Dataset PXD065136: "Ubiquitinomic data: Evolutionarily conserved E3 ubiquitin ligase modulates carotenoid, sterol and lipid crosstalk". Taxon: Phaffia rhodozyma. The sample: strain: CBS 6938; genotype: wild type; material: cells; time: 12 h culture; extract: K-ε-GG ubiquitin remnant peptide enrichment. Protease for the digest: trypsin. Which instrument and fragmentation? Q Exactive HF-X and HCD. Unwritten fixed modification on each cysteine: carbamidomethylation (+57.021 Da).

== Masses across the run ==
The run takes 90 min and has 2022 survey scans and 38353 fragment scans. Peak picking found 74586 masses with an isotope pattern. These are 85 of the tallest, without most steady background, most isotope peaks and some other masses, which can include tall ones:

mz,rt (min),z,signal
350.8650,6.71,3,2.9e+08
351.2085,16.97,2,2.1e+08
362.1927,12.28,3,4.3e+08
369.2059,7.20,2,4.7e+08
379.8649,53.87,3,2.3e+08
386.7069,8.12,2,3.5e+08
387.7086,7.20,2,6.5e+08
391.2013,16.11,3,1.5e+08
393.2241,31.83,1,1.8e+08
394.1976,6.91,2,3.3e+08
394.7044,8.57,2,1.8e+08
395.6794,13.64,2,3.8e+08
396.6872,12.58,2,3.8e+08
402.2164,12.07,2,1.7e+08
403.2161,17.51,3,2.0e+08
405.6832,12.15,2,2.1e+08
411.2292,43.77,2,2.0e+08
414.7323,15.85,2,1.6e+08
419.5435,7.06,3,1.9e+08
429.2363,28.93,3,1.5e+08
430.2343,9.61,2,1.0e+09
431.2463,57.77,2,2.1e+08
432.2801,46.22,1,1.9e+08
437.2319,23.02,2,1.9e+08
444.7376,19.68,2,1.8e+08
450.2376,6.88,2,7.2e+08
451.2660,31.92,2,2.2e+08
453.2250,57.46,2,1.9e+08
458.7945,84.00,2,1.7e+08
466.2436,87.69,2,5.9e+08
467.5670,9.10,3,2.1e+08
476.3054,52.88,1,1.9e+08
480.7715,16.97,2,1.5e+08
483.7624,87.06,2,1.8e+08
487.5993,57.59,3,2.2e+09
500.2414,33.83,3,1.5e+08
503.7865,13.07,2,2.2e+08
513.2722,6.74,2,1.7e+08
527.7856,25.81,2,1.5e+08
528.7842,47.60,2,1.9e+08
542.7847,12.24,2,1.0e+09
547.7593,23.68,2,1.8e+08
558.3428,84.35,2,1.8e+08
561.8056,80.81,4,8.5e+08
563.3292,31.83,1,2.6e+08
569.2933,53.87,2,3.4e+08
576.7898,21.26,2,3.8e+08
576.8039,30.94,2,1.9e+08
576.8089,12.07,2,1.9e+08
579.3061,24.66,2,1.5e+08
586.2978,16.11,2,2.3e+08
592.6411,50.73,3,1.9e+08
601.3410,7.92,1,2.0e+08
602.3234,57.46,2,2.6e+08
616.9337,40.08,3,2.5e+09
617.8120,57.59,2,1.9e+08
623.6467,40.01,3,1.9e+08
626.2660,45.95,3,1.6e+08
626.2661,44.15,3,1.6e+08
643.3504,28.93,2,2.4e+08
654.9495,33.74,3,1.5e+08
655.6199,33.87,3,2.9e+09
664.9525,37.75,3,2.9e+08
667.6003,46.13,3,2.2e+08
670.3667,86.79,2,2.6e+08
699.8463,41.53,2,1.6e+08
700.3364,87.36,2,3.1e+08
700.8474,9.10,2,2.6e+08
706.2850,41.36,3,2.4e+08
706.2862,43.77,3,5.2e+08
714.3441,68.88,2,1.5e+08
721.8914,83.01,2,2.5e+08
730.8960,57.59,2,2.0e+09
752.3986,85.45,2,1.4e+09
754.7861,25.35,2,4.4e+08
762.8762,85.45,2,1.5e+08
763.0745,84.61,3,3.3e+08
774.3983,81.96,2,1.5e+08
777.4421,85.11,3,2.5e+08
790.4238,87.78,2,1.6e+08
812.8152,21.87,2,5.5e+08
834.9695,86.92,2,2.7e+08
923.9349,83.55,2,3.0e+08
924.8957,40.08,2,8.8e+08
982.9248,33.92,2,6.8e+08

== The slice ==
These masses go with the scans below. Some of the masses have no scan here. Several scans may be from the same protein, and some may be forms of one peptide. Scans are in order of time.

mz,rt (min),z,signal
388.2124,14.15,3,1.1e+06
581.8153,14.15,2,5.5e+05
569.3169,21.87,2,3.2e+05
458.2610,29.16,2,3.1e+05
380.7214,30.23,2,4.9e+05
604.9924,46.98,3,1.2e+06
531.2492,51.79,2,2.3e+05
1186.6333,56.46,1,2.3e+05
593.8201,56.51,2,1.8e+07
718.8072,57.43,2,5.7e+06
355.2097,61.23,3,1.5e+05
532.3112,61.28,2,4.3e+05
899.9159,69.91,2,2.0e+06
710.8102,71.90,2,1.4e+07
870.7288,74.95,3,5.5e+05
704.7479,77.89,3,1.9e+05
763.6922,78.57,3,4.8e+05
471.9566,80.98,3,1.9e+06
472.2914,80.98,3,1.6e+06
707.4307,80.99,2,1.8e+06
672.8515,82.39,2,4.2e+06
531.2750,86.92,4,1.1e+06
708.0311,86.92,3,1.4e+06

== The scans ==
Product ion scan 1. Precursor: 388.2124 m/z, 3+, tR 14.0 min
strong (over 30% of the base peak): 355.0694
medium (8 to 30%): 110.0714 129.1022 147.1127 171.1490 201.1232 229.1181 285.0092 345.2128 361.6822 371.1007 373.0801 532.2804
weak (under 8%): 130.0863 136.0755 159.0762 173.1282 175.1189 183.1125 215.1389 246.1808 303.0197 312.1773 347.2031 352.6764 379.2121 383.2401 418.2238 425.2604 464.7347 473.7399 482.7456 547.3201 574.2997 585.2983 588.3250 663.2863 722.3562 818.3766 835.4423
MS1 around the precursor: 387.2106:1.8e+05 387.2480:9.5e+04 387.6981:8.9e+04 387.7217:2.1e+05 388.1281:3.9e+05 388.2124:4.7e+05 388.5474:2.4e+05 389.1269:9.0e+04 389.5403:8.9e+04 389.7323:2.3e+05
Labelled peaks: 147.1127 is y(1)+, 246.1808 is y(2)+, 383.2401 is y(3)+, 585.2983 is y(5)+, 722.3562 is y(6)+, 361.6822 is y(6)++, 835.4423 is y(7)+, 418.2238 is y(7)++, 482.7456 is y(8)++, 532.2804 is y(9)++, 129.1022 is y(1)-H2O+, 130.0863 is y(1)-NH3+, 352.6764 is y(6)-H2O++, 473.7399 is y(8)-H2O++, 171.1490 is a(2)+, 110.0714 is immonium H
Top hit: VVELHSDHVK
Est. probability: 99%
Source protein: Pyruvate decarboxylase (A0A0F7STI9, Phaffia rhodozyma)

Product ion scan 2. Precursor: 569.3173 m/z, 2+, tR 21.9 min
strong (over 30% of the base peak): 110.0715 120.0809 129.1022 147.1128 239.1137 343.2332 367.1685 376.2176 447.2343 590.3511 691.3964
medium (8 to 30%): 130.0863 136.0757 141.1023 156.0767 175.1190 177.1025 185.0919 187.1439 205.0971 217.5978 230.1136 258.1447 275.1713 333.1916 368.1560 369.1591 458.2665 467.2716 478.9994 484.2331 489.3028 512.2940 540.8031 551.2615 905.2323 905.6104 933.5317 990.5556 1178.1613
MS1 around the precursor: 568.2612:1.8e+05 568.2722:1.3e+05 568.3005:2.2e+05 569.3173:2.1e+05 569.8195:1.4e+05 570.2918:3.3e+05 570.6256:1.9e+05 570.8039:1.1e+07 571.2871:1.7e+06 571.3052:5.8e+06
Labelled peaks: 147.1128 is y(1)+, 275.1713 is y(2)+, 376.2176 is y(3)+, 489.3028 is y(4)+, 590.3511 is y(5)+, 691.3964 is y(6)+, 933.5317 is y(7)+, 467.2716 is y(7)++, 990.5556 is y(8)+, 205.0971 is b(2)+, 447.2343 is b(3)+, 129.1022 is y(1)-H2O+, 130.0863 is y(1)-NH3+, 258.1447 is y(2)-NH3+, 458.2665 is y(7)-H2O++, 177.1025 is a(2)+, 230.1136 is internal-TQ, 120.0809 is immonium F
Top hit: FGK(gg)TTITQK
Est. probability: 99%
Source protein: Pyruvate decarboxylase (A0A0F7STI9, Phaffia rhodozyma)

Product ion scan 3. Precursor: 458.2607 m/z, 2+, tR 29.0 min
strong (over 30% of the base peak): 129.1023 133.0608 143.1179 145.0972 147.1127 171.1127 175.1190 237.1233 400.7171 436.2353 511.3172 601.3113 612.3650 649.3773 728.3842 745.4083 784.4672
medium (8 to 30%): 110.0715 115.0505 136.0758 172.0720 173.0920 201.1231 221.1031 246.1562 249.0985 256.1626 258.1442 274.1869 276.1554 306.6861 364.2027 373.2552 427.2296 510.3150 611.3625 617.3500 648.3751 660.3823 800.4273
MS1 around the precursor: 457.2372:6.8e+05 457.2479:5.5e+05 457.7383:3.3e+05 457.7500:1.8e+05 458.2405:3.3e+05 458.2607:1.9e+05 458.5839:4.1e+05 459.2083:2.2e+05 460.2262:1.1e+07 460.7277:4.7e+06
Labelled peaks: 147.1127 is y(1)+, 276.1554 is y(2)+, 617.3500 is y(5)+, 745.4083 is y(6)+, 171.1127 is b(2)+, 129.1023 is y(1)-H2O+, 258.1442 is y(2)-H2O+, 728.3842 is y(6)-NH3+, 364.2027 is y(6)-H2O++, 143.1179 is a(2)+
Top hit: AVQELVEK
Est. probability: 98%
Source protein: Pyruvate decarboxylase (A0A0F7STI9, Phaffia rhodozyma)

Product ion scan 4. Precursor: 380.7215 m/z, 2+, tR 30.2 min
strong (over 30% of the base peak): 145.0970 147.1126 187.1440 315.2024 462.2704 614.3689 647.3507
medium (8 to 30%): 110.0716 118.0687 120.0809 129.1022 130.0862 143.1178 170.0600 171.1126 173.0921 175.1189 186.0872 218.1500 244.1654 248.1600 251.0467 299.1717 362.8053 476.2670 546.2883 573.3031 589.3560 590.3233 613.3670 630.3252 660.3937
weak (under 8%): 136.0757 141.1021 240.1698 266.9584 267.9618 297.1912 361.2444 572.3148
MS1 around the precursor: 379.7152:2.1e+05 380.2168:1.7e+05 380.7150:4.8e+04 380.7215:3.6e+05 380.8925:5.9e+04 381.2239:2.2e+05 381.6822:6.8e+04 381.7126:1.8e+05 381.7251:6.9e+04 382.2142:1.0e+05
Labelled peaks: 147.1126 is y(1)+, 218.1500 is y(2)+, 315.2024 is y(3)+, 462.2704 is y(4)+, 590.3233 is y(5)+, 647.3507 is y(6)+, 171.1126 is b(2)+, 299.1717 is b(3)+, 129.1022 is y(1)-H2O+, 130.0862 is y(1)-NH3+, 297.1912 is y(3)-H2O+, 573.3031 is y(5)-NH3+, 630.3252 is y(6)-NH3+, 143.1178 is a(2)+, 186.0872 is internal-GQ, 120.0809 is immonium F
Top hit: LGQFPAK
Est. probability: 99%
Source protein: Pyruvate decarboxylase (A0A0F7STI9, Phaffia rhodozyma)

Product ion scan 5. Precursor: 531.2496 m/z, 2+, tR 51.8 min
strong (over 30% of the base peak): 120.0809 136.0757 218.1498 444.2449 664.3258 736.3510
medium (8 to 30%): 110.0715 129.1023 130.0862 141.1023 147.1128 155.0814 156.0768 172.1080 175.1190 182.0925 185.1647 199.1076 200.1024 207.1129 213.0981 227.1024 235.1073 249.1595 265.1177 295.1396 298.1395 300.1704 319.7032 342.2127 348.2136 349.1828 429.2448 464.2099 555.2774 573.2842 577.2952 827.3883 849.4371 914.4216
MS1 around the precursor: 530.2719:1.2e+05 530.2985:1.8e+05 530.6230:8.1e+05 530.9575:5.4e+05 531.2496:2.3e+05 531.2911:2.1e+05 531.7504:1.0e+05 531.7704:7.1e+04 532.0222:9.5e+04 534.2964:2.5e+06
Labelled peaks: 175.1190 is y(1)+, 349.1828 is y(3)+, 464.2099 is y(4)+, 577.2952 is y(5)+, 664.3258 is y(6)+, 827.3883 is y(7)+, 914.4216 is y(8)+, 235.1073 is b(2)+, 207.1129 is a(2)+, 120.0809 is immonium F, 136.0757 is immonium Y
Top hit: FSYSLDSSR
Est. probability: 99%
Source protein: Pyruvate decarboxylase (A0A0F7STI9, Phaffia rhodozyma)

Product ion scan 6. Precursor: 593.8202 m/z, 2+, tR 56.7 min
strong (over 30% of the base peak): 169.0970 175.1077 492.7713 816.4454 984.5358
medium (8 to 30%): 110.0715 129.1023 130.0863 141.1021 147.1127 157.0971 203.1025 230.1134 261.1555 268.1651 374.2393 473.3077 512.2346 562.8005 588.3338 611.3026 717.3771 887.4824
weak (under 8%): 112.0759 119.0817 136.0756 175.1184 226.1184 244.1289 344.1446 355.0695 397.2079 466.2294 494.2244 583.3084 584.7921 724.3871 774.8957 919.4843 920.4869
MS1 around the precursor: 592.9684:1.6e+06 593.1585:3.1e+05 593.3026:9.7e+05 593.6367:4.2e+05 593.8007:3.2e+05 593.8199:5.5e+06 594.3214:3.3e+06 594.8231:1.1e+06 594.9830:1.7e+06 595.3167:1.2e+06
Labelled peaks: 147.1127 is y(1)+, 261.1555 is y(2)+, 374.2393 is y(3)+, 473.3077 is y(4)+, 588.3338 is y(5)+, 717.3771 is y(6)+, 816.4454 is y(7)+, 887.4824 is y(8)+, 984.5358 is y(9)+, 492.7713 is y(9)++, 203.1025 is b(2)+, 129.1023 is y(1)-H2O+, 130.0863 is y(1)-NH3+, 244.1289 is y(2)-NH3+, 175.1077 is a(2)+, 141.1021 is internal-PA-CO, 169.0970 is internal-PA, 268.1651 is internal-PAV, 344.1446 is internal-VED, 397.2079 is internal-PAVE, 512.2346 is internal-PAVED, 611.3026 is internal-PAVEDV
Top hit: TTPAVEDVLNK
Est. probability: 99%
Source protein: Pyruvate decarboxylase (A0A0F7STI9, Phaffia rhodozyma)

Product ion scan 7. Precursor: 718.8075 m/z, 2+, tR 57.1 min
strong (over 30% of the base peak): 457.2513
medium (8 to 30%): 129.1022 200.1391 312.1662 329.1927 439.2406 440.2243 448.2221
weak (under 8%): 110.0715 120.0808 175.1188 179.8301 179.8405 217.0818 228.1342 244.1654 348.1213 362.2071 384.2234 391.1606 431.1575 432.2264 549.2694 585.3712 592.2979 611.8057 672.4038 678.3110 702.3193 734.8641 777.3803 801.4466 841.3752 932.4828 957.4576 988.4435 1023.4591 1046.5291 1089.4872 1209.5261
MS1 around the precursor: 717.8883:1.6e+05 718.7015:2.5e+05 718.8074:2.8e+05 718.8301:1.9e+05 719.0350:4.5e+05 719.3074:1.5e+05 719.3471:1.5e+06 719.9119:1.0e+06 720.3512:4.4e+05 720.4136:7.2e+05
Labelled peaks: 448.2221 is y(4)+, 549.2694 is y(5)+, 678.3110 is y(6)+, 841.3752 is y(7)+, 988.4435 is y(8)+, 1089.4872 is y(9)+, 217.0818 is b(2)+, 348.1213 is b(3)+, 129.1022 is y(1)-H2O+, 384.2234 is y(4)-CH4SO+, 777.3803 is y(7)-CH4SO+, 431.1575 is b(4)-H2O+, 120.0808 is immonium F
Top hit: TDMTFYETPM(ox)GK
Est. probability: 90%
Source protein: Pyruvate decarboxylase (A0A0F7STI9, Phaffia rhodozyma)
Probable co-eluting peptide: KLEDISPSTHNMESPIVTR, 3+, precursor 718.70. Ions: 175.1188 is y(1)+, 585.3712 is y(5)+, 672.4038 is y(6)+, 801.4466 is y(7)+, 932.4828 is y(8)+, 1046.5291 is y(9)+

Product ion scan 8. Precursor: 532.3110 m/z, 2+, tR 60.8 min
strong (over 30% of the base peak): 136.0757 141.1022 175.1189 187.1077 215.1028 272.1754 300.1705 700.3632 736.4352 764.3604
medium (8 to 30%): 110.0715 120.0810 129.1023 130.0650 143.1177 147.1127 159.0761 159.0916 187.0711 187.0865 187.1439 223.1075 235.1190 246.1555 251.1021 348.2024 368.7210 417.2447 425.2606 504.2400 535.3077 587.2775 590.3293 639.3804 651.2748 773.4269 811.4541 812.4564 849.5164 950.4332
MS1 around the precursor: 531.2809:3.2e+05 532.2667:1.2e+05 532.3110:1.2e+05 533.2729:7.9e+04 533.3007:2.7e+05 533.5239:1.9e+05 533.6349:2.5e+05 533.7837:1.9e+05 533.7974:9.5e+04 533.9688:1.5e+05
Labelled peaks: 147.1127 is y(1)+, 639.3804 is y(5)+, 736.4352 is y(6)+, 368.7210 is y(6)++, 849.5164 is y(7)+, 425.2606 is y(7)++, 215.1028 is b(2)+, 129.1023 is y(1)-H2O+, 187.1077 is a(2)+, 348.2024 is internal-LPH, 590.3293 is internal-PHLIE, 110.0715 is immonium H
Top hit: DVLPHLIEK
Est. probability: 98%
Source protein: Pyruvate decarboxylase (A0A0F7STI9, Phaffia rhodozyma)
Probable co-eluting peptide: LWLM(ox)EEAR, 2+, precursor 532.27. Ions: 175.1189 is y(1)+, 246.1555 is y(2)+, 300.1705 is b(2)+, 504.2400 is y(4)+, 651.2748 is y(5)+, 764.3604 is y(6)+, 950.4332 is y(7)+

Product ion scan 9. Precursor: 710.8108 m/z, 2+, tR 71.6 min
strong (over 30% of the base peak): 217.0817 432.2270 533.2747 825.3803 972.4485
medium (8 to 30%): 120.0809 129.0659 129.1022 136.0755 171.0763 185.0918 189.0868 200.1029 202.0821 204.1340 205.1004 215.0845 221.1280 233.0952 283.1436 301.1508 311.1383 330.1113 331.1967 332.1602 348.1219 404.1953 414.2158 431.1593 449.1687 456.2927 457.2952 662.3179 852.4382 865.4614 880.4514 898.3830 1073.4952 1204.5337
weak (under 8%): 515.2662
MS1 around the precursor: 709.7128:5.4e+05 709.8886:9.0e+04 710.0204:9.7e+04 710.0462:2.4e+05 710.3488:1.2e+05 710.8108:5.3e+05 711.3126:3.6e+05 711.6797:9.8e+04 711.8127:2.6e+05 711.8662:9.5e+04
Relative to scan 7, the neutral mass is about 15.99 Da lighter. The peaks in common include that scan's b(2)+ and b(3)+. Moved by the same mass: scan 7's y(4)+ to 432.2270, y(5)+ to 533.2747, y(6)+ to 662.3179, y(7)+ to 825.3803, y(8)+ to 972.4485.
Labelled peaks: 204.1340 is y(2)+, 432.2270 is y(4)+, 533.2747 is y(5)+, 662.3179 is y(6)+, 825.3803 is y(7)+, 972.4485 is y(8)+, 1073.4952 is y(9)+, 1204.5337 is y(10)+, 217.0817 is b(2)+, 348.1219 is b(3)+, 449.1687 is b(4)+, 129.1022 is y(1)-H2O+, 414.2158 is y(4)-H2O+, 515.2662 is y(5)-H2O+, 330.1113 is b(3)-H2O+, 431.1593 is b(4)-H2O+, 189.0868 is a(2)+, 205.1004 is internal-MT-CO, 215.0845 is internal-MT-H2O, 233.0952 is internal-MT, 283.1436 is internal-FY-CO, 311.1383 is internal-FY, 120.0809 is immonium F, 136.0755 is immonium Y
Top hit: TDMTFYETPMGK
Est. probability: 99%
Source protein: Pyruvate decarboxylase (A0A0F7STI9, Phaffia rhodozyma)

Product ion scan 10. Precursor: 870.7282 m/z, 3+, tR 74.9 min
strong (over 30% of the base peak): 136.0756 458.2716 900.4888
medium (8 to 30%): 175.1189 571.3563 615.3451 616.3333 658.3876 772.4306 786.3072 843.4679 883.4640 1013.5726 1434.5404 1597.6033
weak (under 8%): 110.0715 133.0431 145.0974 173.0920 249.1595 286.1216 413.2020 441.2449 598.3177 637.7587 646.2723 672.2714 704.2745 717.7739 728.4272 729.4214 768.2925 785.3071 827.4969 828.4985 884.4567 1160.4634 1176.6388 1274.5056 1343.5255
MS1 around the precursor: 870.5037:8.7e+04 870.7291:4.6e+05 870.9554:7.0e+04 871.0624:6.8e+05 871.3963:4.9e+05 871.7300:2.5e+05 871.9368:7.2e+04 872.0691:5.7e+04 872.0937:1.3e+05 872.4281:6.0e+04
Labelled peaks: 175.1189 is y(1)+, 458.2716 is y(4)+, 571.3563 is y(5)+, 658.3876 is y(6)+, 772.4306 is y(7)+, 843.4679 is y(8)+, 900.4888 is y(9)+, 1013.5726 is y(10)+, 1176.6388 is y(11)+, 173.0920 is b(2)+, 786.3072 is b(7)+, 1160.4634 is b(10)+, 1274.5056 is b(12)+, 637.7587 is b(12)++, 1434.5404 is b(13)+, 717.7739 is b(13)++, 1597.6033 is b(14)+, 441.2449 is y(4)-NH3+, 883.4640 is y(9)-NH3+, 286.1216 is b(3)-H2O+, 768.2925 is b(7)-H2O+, 145.0974 is a(2)+, 110.0715 is immonium H, 133.0431 is immonium C(cam), 136.0756 is immonium Y
Top hit: ATMDETHPNYGGCYIGANSLPSVR
Est. probability: 99%
Source protein: Pyruvate decarboxylase (A0A0F7STI9, Phaffia rhodozyma)

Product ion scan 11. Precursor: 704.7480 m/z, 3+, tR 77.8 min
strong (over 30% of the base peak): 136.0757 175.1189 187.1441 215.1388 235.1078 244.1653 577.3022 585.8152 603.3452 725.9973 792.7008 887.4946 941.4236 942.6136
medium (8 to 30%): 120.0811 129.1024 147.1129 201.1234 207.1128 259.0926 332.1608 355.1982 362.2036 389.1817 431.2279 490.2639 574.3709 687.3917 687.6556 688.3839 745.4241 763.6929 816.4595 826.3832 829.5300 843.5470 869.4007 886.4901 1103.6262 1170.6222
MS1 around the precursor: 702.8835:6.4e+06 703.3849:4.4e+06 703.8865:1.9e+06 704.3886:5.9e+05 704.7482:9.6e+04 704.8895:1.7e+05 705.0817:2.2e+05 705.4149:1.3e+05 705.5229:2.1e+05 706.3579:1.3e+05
Labelled peaks: 147.1129 is y(1)+, 362.2036 is y(3)+, 490.2639 is y(4)+, 603.3452 is y(5)+, 1170.6222 is y(9)+, 585.8152 is y(9)++, 574.3709 is b(5)+, 843.5470 is b(8)+, 942.6136 is b(9)+, 129.1024 is y(1)-H2O+, 577.3022 is y(9)-NH3++, 886.4901 is y(15)-NH3++
Top hit: LPLLHIVGVPNNK(gg)LQSQK
Est. probability: 90%
Source protein: Pyruvate decarboxylase (A0A0F7STI9, Phaffia rhodozyma)

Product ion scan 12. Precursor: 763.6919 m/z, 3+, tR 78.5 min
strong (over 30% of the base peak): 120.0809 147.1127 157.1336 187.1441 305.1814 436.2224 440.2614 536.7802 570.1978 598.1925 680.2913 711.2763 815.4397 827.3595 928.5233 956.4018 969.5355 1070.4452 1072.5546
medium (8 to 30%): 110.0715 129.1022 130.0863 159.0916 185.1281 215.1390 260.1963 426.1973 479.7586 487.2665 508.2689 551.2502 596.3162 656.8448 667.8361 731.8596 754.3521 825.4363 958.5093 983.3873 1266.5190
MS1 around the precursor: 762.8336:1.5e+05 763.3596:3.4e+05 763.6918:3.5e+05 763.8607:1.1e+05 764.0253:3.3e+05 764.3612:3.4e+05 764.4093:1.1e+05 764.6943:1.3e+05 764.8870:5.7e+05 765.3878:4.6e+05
Labelled peaks: 147.1127 is y(1)+, 305.1814 is y(3)+, 436.2224 is y(4)+, 551.2502 is y(5)+, 680.2913 is y(6)+, 827.3595 is y(7)+, 956.4018 is y(8)+, 1070.4452 is y(9)+, 185.1281 is b(2)+, 958.5093 is b(9)+, 479.7586 is b(9)++, 508.2689 is b(10)++, 1072.5546 is b(11)+, 536.7802 is b(11)++, 731.8596 is b(14)++, 129.1022 is y(1)-H2O+, 130.0863 is y(1)-NH3+, 157.1336 is a(2)+, 187.1441 is internal-TL-CO, 215.1390 is internal-TL, 110.0715 is immonium H, 120.0809 is immonium F
Top hit: ALLHHTLGDGGFNEFEDMSAK
Est. probability: 99%
Source protein: Pyruvate decarboxylase (A0A0F7STI9, Phaffia rhodozyma)

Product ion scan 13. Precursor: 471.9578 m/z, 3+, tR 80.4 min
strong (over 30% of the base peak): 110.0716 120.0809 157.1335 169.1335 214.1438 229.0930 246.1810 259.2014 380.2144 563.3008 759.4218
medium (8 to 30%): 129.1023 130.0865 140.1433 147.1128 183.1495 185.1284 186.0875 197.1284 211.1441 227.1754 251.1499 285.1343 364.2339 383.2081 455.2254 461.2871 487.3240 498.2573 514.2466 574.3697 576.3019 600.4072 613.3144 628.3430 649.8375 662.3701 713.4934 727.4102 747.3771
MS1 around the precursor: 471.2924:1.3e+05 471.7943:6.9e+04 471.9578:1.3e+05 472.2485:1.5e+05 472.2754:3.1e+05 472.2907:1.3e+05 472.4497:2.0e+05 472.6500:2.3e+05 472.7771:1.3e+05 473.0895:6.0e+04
Labelled peaks: 147.1128 is y(1)+, 628.3430 is y(6)+, 727.4102 is y(7)+, 211.1441 is b(2)+, 574.3697 is b(5)+, 129.1023 is y(1)-H2O+, 130.0865 is y(1)-NH3+, 455.2254 is y(4)-NH3+, 183.1495 is a(2)+, 110.0716 is immonium H
Top hit: LPLLHIVGVPNNK
Est. probability: 90%
Source protein: Pyruvate decarboxylase (A0A0F7STI9, Phaffia rhodozyma)

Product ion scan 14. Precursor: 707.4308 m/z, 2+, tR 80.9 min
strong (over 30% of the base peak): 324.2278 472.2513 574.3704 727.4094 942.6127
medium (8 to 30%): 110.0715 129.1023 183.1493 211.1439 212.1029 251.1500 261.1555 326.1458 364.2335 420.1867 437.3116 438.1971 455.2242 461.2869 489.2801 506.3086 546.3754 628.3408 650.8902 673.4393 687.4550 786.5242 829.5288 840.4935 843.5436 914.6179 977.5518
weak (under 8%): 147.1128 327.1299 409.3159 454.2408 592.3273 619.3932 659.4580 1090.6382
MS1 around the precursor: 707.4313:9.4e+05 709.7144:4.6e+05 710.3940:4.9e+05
Same neutral mass as scan 13, at another charge and at about the same time. Shared peaks include scan 13's b(2)+, b(5)+, y(1)+, y(6)+ and y(7)+.
Labelled peaks: 147.1128 is y(1)+, 261.1555 is y(2)+, 472.2513 is y(4)+, 628.3408 is y(6)+, 727.4094 is y(7)+, 840.4935 is y(8)+, 977.5518 is y(9)+, 489.2801 is y(9)++, 1090.6382 is y(10)+, 650.8902 is y(12)++, 211.1439 is b(2)+, 324.2278 is b(3)+, 437.3116 is b(4)+, 574.3704 is b(5)+, 687.4550 is b(6)+, 786.5242 is b(7)+, 843.5436 is b(8)+, 942.6127 is b(9)+, 129.1023 is y(1)-H2O+, 454.2408 is y(4)-H2O+, 455.2242 is y(4)-NH3+, 183.1493 is a(2)+, 409.3159 is a(4)+, 546.3754 is a(5)+, 659.4580 is a(6)+, 914.6179 is a(9)+, 212.1029 is internal-PN, 251.1500 is internal-LH, 326.1458 is internal-PNN, 364.2335 is internal-LLH, 461.2869 is internal-PLLH, 673.4393 is internal-PLLHIV, 110.0715 is immonium H
Top hit: LPLLHIVGVPNNK
Est. probability: 99%
Source protein: Pyruvate decarboxylase (A0A0F7STI9, Phaffia rhodozyma)

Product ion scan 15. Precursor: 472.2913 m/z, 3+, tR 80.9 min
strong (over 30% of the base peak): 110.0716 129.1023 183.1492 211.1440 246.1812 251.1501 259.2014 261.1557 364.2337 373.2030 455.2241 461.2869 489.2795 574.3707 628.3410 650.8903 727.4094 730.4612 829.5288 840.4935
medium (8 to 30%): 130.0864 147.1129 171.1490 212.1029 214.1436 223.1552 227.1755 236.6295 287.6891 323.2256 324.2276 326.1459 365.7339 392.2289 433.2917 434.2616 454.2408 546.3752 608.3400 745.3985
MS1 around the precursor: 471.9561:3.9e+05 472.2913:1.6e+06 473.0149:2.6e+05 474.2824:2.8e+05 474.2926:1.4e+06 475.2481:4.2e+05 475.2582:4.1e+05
Labelled peaks: 147.1129 is y(1)+, 261.1557 is y(2)+, 236.6295 is y(4)++, 628.3410 is y(6)+, 727.4094 is y(7)+, 840.4935 is y(8)+, 489.2795 is y(9)++, 650.8903 is y(12)++, 434.2616 is y(12)+++, 211.1440 is b(2)+, 324.2276 is b(3)+, 574.3707 is b(5)+, 287.6891 is b(5)++, 129.1023 is y(1)-H2O+, 130.0864 is y(1)-NH3+, 454.2408 is y(4)-H2O+, 455.2241 is y(4)-NH3+, 183.1492 is a(2)+, 546.3752 is a(5)+, 212.1029 is internal-PN, 223.1552 is internal-LH-CO, 227.1755 is internal-LL, 251.1501 is internal-LH, 326.1459 is internal-PNN, 364.2337 is internal-LLH, 461.2869 is internal-PLLH, 110.0716 is immonium H
Top hit: LPLLHIVGVPNNK picked at isotope +1
Est. probability: 99%
Source protein: Pyruvate decarboxylase (A0A0F7STI9, Phaffia rhodozyma)

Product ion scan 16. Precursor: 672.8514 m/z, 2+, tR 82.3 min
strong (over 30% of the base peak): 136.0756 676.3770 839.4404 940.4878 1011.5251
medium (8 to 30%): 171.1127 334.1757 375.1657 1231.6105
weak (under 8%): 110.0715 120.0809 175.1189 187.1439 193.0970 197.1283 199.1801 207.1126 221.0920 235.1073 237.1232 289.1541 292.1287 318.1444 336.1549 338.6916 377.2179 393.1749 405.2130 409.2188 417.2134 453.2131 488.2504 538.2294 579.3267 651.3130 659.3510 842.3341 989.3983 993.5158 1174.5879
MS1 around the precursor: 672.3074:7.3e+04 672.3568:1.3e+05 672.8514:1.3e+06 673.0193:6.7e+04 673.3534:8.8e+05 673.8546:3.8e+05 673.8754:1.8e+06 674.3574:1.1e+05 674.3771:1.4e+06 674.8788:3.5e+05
Labelled peaks: 175.1189 is y(1)+, 409.2188 is y(3)+, 579.3267 is y(5)+, 676.3770 is y(6)+, 338.6916 is y(6)++, 839.4404 is y(7)+, 940.4878 is y(8)+, 1011.5251 is y(9)+, 1174.5879 is y(10)+, 1231.6105 is y(11)+, 171.1127 is b(2)+, 334.1757 is b(3)+, 405.2130 is b(4)+, 659.3510 is y(6)-NH3+, 993.5158 is y(9)-H2O+, 488.2504 is b(5)-H2O+, 651.3130 is b(6)-H2O+, 377.2179 is a(4)+, 193.0970 is internal-GY-CO, 207.1126 is internal-YA-CO, 221.0920 is internal-GY, 235.1073 is internal-YA, 292.1287 is internal-GYA, 318.1444 is internal-YPG, 336.1549 is internal-YAT, 393.1749 is internal-GYAT, 120.0809 is immonium F, 136.0756 is immonium Y
Top hit: IGYATYPGISFR
Est. probability: 99%
Source protein: Pyruvate decarboxylase (A0A0F7STI9, Phaffia rhodozyma)

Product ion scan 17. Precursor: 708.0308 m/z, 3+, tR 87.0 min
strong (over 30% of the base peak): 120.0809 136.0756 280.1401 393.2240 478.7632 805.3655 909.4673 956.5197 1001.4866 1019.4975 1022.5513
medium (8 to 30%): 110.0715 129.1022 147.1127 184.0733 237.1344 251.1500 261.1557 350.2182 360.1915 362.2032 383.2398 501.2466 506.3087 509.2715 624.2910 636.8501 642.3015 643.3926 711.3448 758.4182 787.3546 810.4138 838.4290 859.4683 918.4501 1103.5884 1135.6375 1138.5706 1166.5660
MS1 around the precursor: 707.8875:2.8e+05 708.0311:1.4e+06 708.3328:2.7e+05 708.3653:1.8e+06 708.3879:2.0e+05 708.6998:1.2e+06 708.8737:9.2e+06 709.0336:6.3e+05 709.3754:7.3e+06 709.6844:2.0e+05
Labelled peaks: 147.1127 is y(1)+, 383.2398 is y(3)+, 643.3926 is y(5)+, 758.4182 is y(6)+, 859.4683 is y(7)+, 956.5197 is y(8)+, 478.7632 is y(8)++, 1103.5884 is y(9)+, 642.3015 is b(5)+, 805.3655 is b(6)+, 918.4501 is b(7)+, 1019.4975 is b(8)+, 1166.5660 is b(9)+, 129.1022 is y(1)-H2O+, 624.2910 is b(5)-H2O+, 787.3546 is b(6)-H2O+, 1001.4866 is b(8)-H2O+, 501.2466 is b(8)-H2O++, 1138.5706 is a(9)+, 237.1344 is internal-HV, 360.1915 is internal-PVY, 711.3448 is internal-PTDLFH, 110.0715 is immonium H, 120.0809 is immonium F, 136.0756 is immonium Y
Top hit: ECRPVYLTFPTDLFHVK
Est. probability: 99%
Source protein: Pyruvate decarboxylase (A0A0F7STI9, Phaffia rhodozyma)

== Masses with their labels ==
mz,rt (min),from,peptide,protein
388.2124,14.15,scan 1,VVELHSDHVK,Pyruvate decarboxylase (A0A0F7STI9)
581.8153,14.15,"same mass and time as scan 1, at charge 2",VVELHSDHVK,Pyruvate decarboxylase (A0A0F7STI9)
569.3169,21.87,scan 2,FGK(gg)TTITQK,Pyruvate decarboxylase (A0A0F7STI9)
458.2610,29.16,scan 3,AVQELVEK,Pyruvate decarboxylase (A0A0F7STI9)
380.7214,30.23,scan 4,LGQFPAK,Pyruvate decarboxylase (A0A0F7STI9)
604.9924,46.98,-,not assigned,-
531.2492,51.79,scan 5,FSYSLDSSR,Pyruvate decarboxylase (A0A0F7STI9)
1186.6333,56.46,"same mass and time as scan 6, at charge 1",TTPAVEDVLNK,Pyruvate decarboxylase (A0A0F7STI9)
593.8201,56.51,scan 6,TTPAVEDVLNK,Pyruvate decarboxylase (A0A0F7STI9)
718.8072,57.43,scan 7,TDMTFYETPM(ox)GK,Pyruvate decarboxylase (A0A0F7STI9)
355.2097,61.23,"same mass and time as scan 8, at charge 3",DVLPHLIEK,Pyruvate decarboxylase (A0A0F7STI9)
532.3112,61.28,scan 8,DVLPHLIEK,Pyruvate decarboxylase (A0A0F7STI9)
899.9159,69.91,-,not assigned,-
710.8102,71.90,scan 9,TDMTFYETPMGK,Pyruvate decarboxylase (A0A0F7STI9)
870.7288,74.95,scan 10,ATMDETHPNYGGCYIGANSLPSVR,Pyruvate decarboxylase (A0A0F7STI9)
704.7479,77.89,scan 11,LPLLHIVGVPNNK(gg)LQSQK,Pyruvate decarboxylase (A0A0F7STI9)
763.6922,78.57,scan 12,ALLHHTLGDGGFNEFEDMSAK,Pyruvate decarboxylase (A0A0F7STI9)
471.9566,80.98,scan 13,LPLLHIVGVPNNK,Pyruvate decarboxylase (A0A0F7STI9)
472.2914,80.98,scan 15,LPLLHIVGVPNNK picked at isotope +1,Pyruvate decarboxylase (A0A0F7STI9)
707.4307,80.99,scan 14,LPLLHIVGVPNNK,Pyruvate decarboxylase (A0A0F7STI9)
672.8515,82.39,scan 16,IGYATYPGISFR,Pyruvate decarboxylase (A0A0F7STI9)
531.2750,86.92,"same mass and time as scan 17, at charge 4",ECRPVYLTFPTDLFHVK,Pyruvate decarboxylase (A0A0F7STI9)
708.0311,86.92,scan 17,ECRPVYLTFPTDLFHVK,Pyruvate decarboxylase (A0A0F7STI9)

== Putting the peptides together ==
- Scans 1, 2, 3, 4, 5, 6, 7, 8, 9, 10, 11, 12, 13, 14, 15, 16 and 17: 14 peptides of Pyruvate decarboxylase (A0A0F7STI9, Phaffia rhodozyma). These scans cover residues 423-461, 489-505, 533-543, 570-613, 637-683 and 719-727 of its 929 residues.